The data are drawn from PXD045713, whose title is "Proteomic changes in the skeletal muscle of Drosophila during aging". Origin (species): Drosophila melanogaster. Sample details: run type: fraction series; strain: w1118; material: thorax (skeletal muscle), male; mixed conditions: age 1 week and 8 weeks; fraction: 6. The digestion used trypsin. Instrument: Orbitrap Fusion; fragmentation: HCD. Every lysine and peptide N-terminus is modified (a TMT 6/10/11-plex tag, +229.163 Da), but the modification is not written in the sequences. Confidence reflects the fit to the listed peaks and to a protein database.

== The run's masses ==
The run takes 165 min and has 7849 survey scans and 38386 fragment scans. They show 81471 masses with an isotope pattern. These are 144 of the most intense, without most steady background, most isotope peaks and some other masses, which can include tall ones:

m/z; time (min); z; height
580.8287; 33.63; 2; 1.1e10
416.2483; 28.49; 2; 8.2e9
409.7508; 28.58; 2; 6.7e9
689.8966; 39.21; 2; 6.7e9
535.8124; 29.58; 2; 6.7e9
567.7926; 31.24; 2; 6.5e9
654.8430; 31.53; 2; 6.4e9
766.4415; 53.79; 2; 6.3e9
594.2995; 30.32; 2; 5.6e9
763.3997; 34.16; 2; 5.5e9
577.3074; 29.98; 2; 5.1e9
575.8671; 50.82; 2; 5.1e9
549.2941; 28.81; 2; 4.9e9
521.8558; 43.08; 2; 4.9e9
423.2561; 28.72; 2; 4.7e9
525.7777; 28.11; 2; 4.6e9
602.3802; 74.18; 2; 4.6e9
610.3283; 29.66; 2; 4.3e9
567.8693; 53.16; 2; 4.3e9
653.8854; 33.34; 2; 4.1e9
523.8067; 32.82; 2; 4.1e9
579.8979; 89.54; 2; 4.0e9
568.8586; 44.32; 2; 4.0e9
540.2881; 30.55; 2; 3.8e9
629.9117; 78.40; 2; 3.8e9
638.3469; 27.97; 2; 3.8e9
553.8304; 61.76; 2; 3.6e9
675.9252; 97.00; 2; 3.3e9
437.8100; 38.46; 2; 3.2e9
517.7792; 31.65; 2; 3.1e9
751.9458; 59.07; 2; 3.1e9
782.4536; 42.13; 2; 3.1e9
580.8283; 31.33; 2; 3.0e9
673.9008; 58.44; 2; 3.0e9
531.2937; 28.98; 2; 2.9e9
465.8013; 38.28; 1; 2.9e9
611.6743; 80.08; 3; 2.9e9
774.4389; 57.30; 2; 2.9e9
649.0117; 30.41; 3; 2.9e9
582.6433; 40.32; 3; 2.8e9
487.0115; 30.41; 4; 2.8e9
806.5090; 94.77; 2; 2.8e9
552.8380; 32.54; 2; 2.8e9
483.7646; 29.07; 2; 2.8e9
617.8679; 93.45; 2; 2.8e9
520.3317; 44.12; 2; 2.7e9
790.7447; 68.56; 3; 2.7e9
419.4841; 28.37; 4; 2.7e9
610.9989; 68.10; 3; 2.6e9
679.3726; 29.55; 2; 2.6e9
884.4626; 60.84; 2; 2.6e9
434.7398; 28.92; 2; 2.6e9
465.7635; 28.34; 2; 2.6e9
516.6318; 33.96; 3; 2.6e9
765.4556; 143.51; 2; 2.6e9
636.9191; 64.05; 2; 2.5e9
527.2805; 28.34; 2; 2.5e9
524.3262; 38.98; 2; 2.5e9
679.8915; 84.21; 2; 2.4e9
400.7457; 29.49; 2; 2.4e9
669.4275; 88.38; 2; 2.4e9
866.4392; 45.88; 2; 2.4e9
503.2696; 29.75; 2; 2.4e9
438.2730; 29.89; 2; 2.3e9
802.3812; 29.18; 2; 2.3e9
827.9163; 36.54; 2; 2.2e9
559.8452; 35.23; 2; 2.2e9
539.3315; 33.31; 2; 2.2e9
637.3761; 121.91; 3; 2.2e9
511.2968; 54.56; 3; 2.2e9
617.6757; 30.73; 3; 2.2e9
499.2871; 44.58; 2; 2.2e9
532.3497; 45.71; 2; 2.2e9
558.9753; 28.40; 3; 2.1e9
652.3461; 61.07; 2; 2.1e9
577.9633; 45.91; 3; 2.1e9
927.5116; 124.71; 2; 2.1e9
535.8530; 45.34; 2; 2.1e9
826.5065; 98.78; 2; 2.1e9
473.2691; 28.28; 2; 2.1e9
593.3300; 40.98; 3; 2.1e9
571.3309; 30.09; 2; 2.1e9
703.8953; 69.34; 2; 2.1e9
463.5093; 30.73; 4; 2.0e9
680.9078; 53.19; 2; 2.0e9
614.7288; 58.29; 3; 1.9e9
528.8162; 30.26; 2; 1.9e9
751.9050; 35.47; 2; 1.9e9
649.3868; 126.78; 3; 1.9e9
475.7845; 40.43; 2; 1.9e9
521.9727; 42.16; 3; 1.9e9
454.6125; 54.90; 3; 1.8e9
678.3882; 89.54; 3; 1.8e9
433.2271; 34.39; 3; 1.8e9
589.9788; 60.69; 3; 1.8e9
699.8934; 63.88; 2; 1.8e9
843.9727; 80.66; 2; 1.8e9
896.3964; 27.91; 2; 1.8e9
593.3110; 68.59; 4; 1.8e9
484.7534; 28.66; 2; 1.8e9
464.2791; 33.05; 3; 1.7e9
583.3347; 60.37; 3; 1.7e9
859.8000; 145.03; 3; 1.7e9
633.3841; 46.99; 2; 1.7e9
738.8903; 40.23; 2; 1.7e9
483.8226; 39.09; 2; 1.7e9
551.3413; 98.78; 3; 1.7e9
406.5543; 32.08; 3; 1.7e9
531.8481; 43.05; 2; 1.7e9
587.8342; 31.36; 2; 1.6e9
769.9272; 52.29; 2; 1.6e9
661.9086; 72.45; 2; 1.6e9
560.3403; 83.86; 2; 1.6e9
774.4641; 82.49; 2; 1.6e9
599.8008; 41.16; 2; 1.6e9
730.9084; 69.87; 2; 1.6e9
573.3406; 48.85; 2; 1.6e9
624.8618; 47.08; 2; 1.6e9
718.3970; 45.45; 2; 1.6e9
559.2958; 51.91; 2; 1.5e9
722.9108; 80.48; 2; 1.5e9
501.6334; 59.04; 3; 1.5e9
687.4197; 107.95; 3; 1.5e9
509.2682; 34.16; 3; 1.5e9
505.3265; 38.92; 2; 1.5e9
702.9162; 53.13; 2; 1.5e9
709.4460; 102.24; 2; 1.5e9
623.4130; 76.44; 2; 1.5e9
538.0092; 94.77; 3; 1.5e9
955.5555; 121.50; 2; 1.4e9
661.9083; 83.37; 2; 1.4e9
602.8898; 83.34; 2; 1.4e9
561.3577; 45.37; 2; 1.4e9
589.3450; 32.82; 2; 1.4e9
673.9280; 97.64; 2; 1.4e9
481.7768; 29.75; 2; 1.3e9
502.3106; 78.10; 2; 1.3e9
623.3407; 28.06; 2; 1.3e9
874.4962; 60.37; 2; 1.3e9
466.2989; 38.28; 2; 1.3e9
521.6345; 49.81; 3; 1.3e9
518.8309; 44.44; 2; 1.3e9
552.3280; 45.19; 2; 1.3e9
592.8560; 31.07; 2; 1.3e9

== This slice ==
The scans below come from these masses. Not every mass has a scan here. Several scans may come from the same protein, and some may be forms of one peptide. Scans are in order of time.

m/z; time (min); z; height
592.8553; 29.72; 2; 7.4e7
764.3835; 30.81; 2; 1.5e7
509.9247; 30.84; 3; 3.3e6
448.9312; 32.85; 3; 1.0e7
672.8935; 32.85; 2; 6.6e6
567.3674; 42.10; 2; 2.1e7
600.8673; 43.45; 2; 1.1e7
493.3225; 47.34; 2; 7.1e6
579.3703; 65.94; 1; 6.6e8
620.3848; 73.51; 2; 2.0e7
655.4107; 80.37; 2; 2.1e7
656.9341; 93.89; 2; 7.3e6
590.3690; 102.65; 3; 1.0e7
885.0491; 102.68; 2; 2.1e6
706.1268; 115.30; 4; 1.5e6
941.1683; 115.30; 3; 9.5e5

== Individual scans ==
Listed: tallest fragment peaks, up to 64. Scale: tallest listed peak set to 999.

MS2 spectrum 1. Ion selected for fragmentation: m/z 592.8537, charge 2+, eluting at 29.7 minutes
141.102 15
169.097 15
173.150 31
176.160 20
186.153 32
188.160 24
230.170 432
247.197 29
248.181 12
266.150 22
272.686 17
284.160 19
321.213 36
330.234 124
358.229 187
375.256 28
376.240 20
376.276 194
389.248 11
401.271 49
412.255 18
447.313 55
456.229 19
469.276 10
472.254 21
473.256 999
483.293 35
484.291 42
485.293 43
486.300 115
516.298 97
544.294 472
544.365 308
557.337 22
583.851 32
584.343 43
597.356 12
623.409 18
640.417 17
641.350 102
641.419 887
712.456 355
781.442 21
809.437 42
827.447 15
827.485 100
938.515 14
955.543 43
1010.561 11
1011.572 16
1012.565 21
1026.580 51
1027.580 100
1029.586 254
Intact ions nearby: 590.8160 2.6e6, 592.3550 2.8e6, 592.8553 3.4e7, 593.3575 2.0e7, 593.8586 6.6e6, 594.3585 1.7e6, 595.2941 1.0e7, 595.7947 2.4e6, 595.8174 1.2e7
Peptide: QDAPPAK
Confidence: 0.99
Annotation: 473.256 b2 | 641.419 y4 | 544.294 b3 | 230.170 whole tag | 712.456 y5 | 544.365 y3 | 376.276 y1 | 358.229 b1 | 330.234 a1 | 641.350 b4 | 827.485 y6 | 516.298 a3 | 447.313 y2 | 584.343 parent-NH3^2+ | 809.437 b6 | 321.213 y4^2+ | 583.851 parent-H2O^2+ | 266.150 int APP | 781.442 a6 | 456.229 b2-NH3 | 623.409 y4-H2O | 141.102 int AP-CO | 169.097 int AP

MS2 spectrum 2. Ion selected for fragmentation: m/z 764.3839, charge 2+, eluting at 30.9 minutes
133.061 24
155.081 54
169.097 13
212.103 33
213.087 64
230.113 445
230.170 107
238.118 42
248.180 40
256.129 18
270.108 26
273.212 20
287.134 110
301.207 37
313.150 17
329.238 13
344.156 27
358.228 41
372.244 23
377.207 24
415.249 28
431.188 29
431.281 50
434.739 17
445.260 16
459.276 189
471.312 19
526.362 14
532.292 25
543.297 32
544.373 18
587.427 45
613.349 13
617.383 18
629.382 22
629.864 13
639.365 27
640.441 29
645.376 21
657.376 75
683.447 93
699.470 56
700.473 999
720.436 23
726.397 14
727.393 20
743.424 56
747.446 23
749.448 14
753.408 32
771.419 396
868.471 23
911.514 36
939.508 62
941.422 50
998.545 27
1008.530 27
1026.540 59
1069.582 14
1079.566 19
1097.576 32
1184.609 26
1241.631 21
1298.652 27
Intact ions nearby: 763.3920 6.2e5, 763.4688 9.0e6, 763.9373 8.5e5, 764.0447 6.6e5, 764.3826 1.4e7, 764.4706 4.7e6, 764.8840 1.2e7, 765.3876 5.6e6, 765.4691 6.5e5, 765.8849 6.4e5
Peptide: AGTPTNPASASGGPN
Confidence: 0.99
Annotation: 230.113 y2 | 771.419 b6 | 459.276 b3 | 287.134 y3 | 230.170 whole tag | 657.376 b5 | 213.087 y2-NH3 | 939.508 b8 | 1026.540 b9 | 743.424 a6 | 155.081 int GP | 431.281 a3 | 238.118 int GTP-H2O | 358.228 b2 | 301.207 b1 | 911.514 a8 | 212.103 y2-H2O | 753.408 b6-H2O | 1097.576 b10 | 431.188 y5 | 639.365 b5-H2O | 344.156 y4 | 1008.530 b9-H2O | 998.545 a9 | 1298.652 b13 | 270.108 y3-NH3 | 1184.609 b11 | 133.061 y1 | 868.471 b7 | 629.382 a5 | 1241.631 b12 | 273.212 a1 | 1079.566 b10-H2O | 256.129 int GTP | 313.150 int PTN | 1069.582 a10 | 169.097 int PA

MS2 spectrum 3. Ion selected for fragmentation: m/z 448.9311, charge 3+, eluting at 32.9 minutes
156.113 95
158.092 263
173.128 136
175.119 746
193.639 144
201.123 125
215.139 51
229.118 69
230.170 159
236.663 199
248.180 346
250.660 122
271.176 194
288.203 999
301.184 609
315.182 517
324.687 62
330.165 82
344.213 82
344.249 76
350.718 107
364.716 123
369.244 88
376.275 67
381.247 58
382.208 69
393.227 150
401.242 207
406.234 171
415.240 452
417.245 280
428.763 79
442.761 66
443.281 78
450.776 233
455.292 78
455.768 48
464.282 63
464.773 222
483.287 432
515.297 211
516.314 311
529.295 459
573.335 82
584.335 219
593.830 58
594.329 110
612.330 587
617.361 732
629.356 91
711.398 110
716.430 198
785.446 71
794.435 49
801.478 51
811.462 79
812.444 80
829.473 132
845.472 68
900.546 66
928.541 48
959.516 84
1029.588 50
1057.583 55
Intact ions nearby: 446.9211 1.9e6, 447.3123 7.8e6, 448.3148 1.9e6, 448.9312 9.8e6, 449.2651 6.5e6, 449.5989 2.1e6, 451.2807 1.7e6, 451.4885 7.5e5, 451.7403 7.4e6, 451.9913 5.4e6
Peptide: RNEVTVELR
Confidence: 0.99
Annotation: 288.203 y2 | 175.119 y1 | 617.361 y5 | 612.330 b3-NH3 | 315.182 b3^2+ | 529.295 b7^2+ | 415.240 b5^2+ | 483.287 b2-NH3 | 516.314 y4 | 417.245 y3 | 158.092 y1-NH3 | 464.773 b6^2+ | 716.430 y6 | 271.176 y2-NH3 | 406.234 b5-H2O^2+ | 230.170 whole tag | 193.639 b1^2+ | 173.128 int VT-CO | 829.473 b5 | 201.123 int VT | 364.716 b4^2+ | 250.660 b2^2+ | 711.398 b4-NH3 | 629.356 b3 | 959.516 y8 | 330.165 int EVT | 812.444 b5-NH3 | 811.462 b5-H2O | 229.118 int EV | 845.472 y7 | 900.546 a6 | 1057.583 b7 | 801.478 a5 | 1029.588 a7 | 455.768 b6-H2O^2+ | 928.541 b6

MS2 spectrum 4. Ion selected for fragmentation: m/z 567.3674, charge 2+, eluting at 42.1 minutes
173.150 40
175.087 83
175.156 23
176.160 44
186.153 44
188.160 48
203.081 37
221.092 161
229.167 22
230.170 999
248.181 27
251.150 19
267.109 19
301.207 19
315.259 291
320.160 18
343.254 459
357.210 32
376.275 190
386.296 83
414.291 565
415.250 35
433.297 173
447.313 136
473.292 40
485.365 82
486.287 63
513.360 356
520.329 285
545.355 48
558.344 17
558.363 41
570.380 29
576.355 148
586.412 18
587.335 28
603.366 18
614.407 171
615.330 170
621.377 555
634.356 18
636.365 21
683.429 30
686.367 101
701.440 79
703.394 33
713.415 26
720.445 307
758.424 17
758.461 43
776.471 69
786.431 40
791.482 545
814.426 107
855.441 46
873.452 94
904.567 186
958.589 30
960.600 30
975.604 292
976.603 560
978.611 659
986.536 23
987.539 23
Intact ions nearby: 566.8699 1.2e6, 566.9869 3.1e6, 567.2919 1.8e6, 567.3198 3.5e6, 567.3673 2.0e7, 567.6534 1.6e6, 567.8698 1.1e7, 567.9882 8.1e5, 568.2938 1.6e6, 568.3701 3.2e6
Peptide: LAVTSGK
Confidence: 0.99
Annotation: 230.170 whole tag | 414.291 b2 | 621.377 y4 | 791.482 y6 | 343.254 b1 | 513.360 b3 | 720.445 y5 | 315.259 a1 | 520.329 y3 | 376.275 y1 | 433.297 y2 | 614.407 b4 | 386.296 a2 | 485.365 a3 | 701.440 b5 | 758.461 b6 | 558.363 parent-H2O^2+ | 683.429 b5-H2O | 603.366 y4-H2O | 586.412 a4

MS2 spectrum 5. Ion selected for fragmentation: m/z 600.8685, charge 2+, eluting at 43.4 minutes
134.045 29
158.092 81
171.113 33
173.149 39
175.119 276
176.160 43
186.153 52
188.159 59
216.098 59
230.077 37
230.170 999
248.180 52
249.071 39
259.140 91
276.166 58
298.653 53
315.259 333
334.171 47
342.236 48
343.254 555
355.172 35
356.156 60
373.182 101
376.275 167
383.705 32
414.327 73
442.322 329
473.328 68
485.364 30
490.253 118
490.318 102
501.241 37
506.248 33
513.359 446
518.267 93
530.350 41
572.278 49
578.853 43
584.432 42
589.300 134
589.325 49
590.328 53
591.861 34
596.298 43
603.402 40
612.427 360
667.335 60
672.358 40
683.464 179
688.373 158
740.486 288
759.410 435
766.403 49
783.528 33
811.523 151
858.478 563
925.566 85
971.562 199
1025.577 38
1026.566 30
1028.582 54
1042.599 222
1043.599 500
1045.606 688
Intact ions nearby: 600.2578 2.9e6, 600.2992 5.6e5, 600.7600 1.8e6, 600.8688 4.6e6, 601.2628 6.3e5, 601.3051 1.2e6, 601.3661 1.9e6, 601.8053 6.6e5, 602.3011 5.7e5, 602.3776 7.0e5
Peptide: LVAVAGANTR
Confidence: 0.99
Annotation: 230.170 whole tag | 858.478 y9 | 343.254 b1 | 513.359 b3 | 759.410 y8 | 612.427 b4 | 315.259 a1 | 442.322 b2 | 740.486 b6 | 175.119 y1 | 683.464 b5 | 688.373 y7 | 811.523 b7 | 589.300 y6 | 373.182 y3-NH3 | 518.267 y5 | 259.140 y2-NH3 | 925.566 b8 | 158.092 y1-NH3 | 414.327 a2 | 216.098 int NT | 276.166 y2 | 572.278 y6-NH3 | 584.432 a4 | 501.241 y5-NH3 | 591.861 parent-H2O^2+ | 783.528 a7 | 171.113 int VA | 485.364 a3

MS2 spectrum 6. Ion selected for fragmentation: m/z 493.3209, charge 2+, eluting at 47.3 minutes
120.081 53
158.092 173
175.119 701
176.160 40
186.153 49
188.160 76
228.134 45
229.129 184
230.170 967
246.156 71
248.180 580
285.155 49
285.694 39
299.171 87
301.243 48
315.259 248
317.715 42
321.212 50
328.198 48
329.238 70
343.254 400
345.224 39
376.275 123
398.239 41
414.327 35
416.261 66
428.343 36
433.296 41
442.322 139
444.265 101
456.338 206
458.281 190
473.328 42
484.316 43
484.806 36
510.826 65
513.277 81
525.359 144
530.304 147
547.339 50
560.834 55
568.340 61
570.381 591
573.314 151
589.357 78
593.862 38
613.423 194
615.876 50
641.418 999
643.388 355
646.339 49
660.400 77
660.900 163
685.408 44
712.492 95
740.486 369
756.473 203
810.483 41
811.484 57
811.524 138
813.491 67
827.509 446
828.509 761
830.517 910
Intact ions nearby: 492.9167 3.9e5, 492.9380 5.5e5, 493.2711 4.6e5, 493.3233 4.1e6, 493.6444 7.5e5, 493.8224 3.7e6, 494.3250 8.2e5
Peptide: LINAVAR
Confidence: 0.99
Annotation: 641.418 b4 | 230.170 whole tag | 175.119 y1 | 570.381 b3 | 343.254 b1 | 740.486 b5 | 643.388 y6 | 315.259 a1 | 456.338 b2 | 613.423 a4 | 229.129 y2-NH3 | 158.092 y1-NH3 | 530.304 y5 | 811.524 b6 | 712.492 a5 | 299.171 int INA | 513.277 y5-NH3 | 246.156 y2 | 416.261 y4 | 285.155 int NAV | 328.198 y3-NH3 | 228.134 int IN | 484.316 parent-H2O^2+ | 398.239 int INAV | 345.224 y3 | 484.806 parent-NH3^2+ | 428.343 a2

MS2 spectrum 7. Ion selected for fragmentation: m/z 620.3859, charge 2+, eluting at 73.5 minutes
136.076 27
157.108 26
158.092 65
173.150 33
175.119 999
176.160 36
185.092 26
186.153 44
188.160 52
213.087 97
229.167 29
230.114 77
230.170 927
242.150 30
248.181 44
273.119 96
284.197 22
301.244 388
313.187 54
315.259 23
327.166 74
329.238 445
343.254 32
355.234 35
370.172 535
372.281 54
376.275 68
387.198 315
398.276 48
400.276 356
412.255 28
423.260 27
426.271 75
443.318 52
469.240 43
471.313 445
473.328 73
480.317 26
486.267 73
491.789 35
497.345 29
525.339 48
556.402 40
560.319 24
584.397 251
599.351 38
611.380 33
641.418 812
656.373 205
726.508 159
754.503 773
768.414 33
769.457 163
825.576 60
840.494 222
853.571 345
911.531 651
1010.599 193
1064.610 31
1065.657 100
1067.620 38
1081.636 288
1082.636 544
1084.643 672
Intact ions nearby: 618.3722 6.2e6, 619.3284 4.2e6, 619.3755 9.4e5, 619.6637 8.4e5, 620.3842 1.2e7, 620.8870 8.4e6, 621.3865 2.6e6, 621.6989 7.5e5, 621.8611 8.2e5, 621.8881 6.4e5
Peptide: VAALGLVPDR
Confidence: 0.99
Annotation: 175.119 y1 | 230.170 whole tag | 641.418 b5 | 754.503 b6 | 911.531 y9 | 370.172 y3-NH3 | 329.238 b1 | 471.313 b3 | 301.244 a1 | 400.276 b2 | 853.571 b7 | 387.198 y3 | 584.397 b4 | 840.494 y8 | 656.373 y6 | 769.457 y7 | 726.508 a6 | 1065.657 b9 | 213.087 int PD | 273.119 y2-NH3 | 486.267 y4 | 158.092 y1-NH3 | 825.576 a7 | 372.281 a2 | 313.187 int AALG | 443.318 a3 | 469.240 y4-NH3 | 556.402 a4 | 599.351 y5 | 355.234 int ALGL | 611.380 parent-H2O^2+ | 242.150 int ALG | 157.108 y1-H2O | 185.092 int PD-CO | 284.197 int LGL

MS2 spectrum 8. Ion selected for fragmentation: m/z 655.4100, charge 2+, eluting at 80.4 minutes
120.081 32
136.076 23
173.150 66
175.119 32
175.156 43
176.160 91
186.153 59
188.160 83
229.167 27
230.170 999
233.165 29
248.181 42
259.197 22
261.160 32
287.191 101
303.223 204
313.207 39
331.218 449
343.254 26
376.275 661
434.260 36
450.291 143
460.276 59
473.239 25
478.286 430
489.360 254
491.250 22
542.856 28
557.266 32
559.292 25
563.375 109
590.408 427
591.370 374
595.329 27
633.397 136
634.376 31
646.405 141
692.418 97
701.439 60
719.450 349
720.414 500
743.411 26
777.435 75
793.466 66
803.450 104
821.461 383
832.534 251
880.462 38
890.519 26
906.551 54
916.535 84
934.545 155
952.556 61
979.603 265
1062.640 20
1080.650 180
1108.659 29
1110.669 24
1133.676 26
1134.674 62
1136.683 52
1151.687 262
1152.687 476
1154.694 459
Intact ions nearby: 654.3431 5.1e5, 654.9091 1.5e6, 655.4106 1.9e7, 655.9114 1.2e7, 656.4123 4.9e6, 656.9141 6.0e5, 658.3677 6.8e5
Peptide: TFLETIK
Confidence: 0.99
Annotation: 230.170 whole tag | 376.275 y1 | 720.414 b4 | 331.218 b1 | 478.286 b2 | 590.408 y3 | 821.461 b5 | 591.370 b3 | 719.450 y4 | 979.603 y6 | 489.360 y2 | 832.534 y5 | 303.223 a1 | 934.545 b6 | 450.291 a2 | 646.405 parent-H2O^2+ | 563.375 a3 | 803.450 b5-H2O | 692.418 a4 | 916.535 b6-H2O | 793.466 a5 | 701.439 y4-H2O | 460.276 b2-H2O | 906.551 a6 | 120.081 immonium F | 261.160 int FL | 233.165 int FL-CO | 491.250 int FLET

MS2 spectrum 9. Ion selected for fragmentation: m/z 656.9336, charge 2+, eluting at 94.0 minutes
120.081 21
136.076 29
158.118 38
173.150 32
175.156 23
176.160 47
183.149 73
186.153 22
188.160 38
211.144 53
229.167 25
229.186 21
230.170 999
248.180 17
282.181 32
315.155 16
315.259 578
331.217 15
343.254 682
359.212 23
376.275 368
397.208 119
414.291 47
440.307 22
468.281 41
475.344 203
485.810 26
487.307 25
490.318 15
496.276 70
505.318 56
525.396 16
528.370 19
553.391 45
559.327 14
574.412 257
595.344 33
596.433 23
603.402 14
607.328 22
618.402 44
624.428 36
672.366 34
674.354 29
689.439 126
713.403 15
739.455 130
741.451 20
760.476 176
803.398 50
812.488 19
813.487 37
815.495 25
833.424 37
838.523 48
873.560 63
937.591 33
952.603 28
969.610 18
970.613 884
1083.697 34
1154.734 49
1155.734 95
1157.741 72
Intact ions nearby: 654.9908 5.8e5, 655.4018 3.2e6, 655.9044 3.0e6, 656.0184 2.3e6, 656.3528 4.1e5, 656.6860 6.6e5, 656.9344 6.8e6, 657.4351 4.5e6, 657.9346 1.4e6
Peptide: IPLADVVK
Confidence: 0.99
Annotation: 230.170 whole tag | 970.613 y7 | 343.254 b1 | 315.259 a1 | 376.275 y1 | 574.412 y3 | 475.344 y2 | 760.476 y5 | 739.455 b5 | 689.439 y4 | 397.208 int PLAD | 183.149 int PL-CO | 496.276 int PLADV | 873.560 y6 | 211.144 int PL | 838.523 b6 | 553.391 b3 | 624.428 b4 | 937.591 b7 | 595.344 int PLADVV | 282.181 int PLA | 952.603 y7-H2O | 485.810 y7^2+ | 596.433 a4 | 440.307 b2 | 525.396 a3
Probable second peptide in the scan: ESLDELEGM[Oxidation]VLEK/3 at m/z 656.02, with 505.318 y2 | 559.327 b3 | 618.402 y3 | 674.354 b4 | 803.398 b5

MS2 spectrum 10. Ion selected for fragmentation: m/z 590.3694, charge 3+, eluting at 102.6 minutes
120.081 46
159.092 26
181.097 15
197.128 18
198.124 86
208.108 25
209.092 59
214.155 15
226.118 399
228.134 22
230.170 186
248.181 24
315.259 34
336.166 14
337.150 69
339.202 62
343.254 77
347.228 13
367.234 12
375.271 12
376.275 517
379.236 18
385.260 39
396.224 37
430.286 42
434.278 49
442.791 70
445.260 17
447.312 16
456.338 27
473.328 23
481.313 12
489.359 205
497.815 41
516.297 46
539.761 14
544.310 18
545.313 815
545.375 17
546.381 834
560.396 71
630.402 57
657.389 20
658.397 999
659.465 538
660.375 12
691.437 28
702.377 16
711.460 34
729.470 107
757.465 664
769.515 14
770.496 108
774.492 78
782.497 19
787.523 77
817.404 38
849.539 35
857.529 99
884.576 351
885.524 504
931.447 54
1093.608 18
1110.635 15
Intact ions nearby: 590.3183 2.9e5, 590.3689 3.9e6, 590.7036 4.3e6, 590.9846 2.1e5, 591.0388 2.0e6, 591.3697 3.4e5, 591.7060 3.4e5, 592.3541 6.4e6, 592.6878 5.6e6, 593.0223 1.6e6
Peptide: LSDLVQPQLGIK
Confidence: 0.99
Annotation: 658.397 b4 | 546.381 y3 | 545.313 b3 | 757.465 b5 | 659.465 y4 | 376.275 y1 | 885.524 b6 | 226.118 int QP | 884.576 y6 | 489.359 y2 | 230.170 whole tag | 770.496 y5-NH3 | 729.470 a5 | 857.529 a6 | 198.124 int QP-CO | 787.523 y5 | 343.254 b1 | 442.791 y6^2+ | 339.202 int PQL | 630.402 a4 | 434.278 y6-NH3^2+ | 430.286 b2 | 396.224 int PQLG | 315.259 a1 | 228.134 int VQ | 1093.608 b8-NH3 | 1110.635 b8

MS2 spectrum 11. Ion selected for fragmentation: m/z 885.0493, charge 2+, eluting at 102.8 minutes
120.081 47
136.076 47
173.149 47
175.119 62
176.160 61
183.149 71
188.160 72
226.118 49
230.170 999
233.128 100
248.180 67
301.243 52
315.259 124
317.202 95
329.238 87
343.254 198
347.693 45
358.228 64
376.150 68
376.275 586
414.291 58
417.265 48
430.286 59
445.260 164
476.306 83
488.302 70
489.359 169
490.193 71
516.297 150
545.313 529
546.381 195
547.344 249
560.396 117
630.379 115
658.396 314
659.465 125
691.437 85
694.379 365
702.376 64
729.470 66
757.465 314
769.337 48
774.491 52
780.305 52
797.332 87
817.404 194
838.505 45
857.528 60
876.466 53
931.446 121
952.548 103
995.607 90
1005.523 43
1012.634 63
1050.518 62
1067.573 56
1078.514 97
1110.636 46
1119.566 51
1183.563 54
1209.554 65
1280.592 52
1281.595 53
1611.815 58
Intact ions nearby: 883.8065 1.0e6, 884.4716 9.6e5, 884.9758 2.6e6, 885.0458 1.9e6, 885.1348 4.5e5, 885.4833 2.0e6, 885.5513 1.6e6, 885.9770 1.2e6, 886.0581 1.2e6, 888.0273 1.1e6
Same neutral mass as scan 10, in a different charge state and at about the same time. Recurring here: scan 10's b3, b4, b5, b8, y1, y2, y3 and y4.
Peptide: LSDLVQPQLGIK
Confidence: 0.99
Annotation: 230.170 whole tag | 376.275 y1 | 545.313 b3 | 658.396 b4 | 757.465 b5 | 343.254 b1 | 546.381 y3 | 489.359 y2 | 659.465 y4 | 315.259 a1 | 995.607 y7-NH3 | 729.470 a5 | 1012.634 y7 | 430.286 b2 | 1110.636 b8

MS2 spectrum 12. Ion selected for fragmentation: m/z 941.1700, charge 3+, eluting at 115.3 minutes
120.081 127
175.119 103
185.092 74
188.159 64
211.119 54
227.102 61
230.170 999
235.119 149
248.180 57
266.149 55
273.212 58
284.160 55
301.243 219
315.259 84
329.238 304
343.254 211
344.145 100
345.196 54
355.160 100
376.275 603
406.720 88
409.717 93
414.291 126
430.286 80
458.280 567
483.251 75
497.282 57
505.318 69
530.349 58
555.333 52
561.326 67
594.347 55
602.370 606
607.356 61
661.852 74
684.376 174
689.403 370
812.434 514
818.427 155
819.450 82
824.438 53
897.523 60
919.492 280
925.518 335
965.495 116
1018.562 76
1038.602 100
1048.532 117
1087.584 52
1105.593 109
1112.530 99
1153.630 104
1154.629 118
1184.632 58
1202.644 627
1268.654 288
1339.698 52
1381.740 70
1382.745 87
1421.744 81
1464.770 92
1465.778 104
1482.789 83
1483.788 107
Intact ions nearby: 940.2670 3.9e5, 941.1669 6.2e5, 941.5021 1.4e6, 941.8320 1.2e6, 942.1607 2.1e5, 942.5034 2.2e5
Peptide: VEPEQIIDDLTHPSVTESPEK
Confidence: 0.99
Annotation: 230.170 whole tag | 1202.644 y9 | 602.370 y3 | 376.275 y1 | 458.280 b2 | 812.434 b5 | 689.403 y4 | 925.518 b6 | 329.238 b1 | 1268.654 b9 | 919.492 y6 | 301.243 a1 | 684.376 b4 | 235.119 int HP | 1154.629 b8 13C | 1105.593 y8 | 1483.788 b11 13C | 1153.630 b8 | 1465.778 b11-H2O 13C | 1038.602 b7 | 344.145 int IDD | 355.160 int PEQ | 1464.770 b11-H2O | 1382.745 b10 13C | 1482.789 b11 | 430.286 a2 | 1018.562 y7 | 185.092 int PS | 1381.740 b10 | 505.318 y2 | 227.102 int EP | 897.523 a6 | 1184.632 y9-H2O | 284.160 int PSV | 266.149 int PSV-H2O | 555.333 b3 | 1339.698 y10 | 1087.584 y8-H2O

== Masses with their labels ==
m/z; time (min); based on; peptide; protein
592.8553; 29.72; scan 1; QDAPPAK; uncNacbeta
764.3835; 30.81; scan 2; AGTPTNPASASGGPN; uncNacbeta
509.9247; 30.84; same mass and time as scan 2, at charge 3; AGTPTNPASASGGPN; uncNacbeta
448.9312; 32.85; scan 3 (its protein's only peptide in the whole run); RNEVTVELR; Kap-alpha3 (rests on one peptide)
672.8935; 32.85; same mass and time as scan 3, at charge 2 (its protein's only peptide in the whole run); RNEVTVELR; Kap-alpha3 (rests on one peptide)
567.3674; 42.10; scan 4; LAVTSGK; Dystroglycan 1 (A0A0C4DHF6)
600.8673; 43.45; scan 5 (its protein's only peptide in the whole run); LVAVAGANTR; trypsin (Q29QE7) (rests on one peptide)
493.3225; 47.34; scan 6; LINAVAR; Dystroglycan 1 (A0A0C4DHF6)
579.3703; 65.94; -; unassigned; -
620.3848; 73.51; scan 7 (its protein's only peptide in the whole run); VAALGLVPDR; Dph6 (rests on one peptide)
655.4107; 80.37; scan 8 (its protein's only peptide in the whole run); TFLETIK; Ccm3 (rests on one peptide)
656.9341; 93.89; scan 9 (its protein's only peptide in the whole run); IPLADVVK; Csk (rests on one peptide)
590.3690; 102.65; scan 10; LSDLVQPQLGIK; Dystroglycan 1 (A0A0C4DHF6)
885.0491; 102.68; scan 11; LSDLVQPQLGIK; Dystroglycan 1 (A0A0C4DHF6)
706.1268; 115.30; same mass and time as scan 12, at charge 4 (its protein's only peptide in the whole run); VEPEQIIDDLTHPSVTESPEK; sgl (rests on one peptide)
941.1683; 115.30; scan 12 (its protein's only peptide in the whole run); VEPEQIIDDLTHPSVTESPEK; sgl (rests on one peptide)

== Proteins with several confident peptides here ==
- Scans 1 and 2: 2 peptides of Transcription factor BTF3 (uncNacbeta, Q9VPR2). These scans cover residues 516-522 and 781-795 of its 795 residues.
- Scans 4, 6, 10 and 11: 3 peptides of Dystroglycan 1 (Dg, A0A0C4DHF6). These scans cover residues 662-668, 782-788 and 844-855 of its 1262 residues.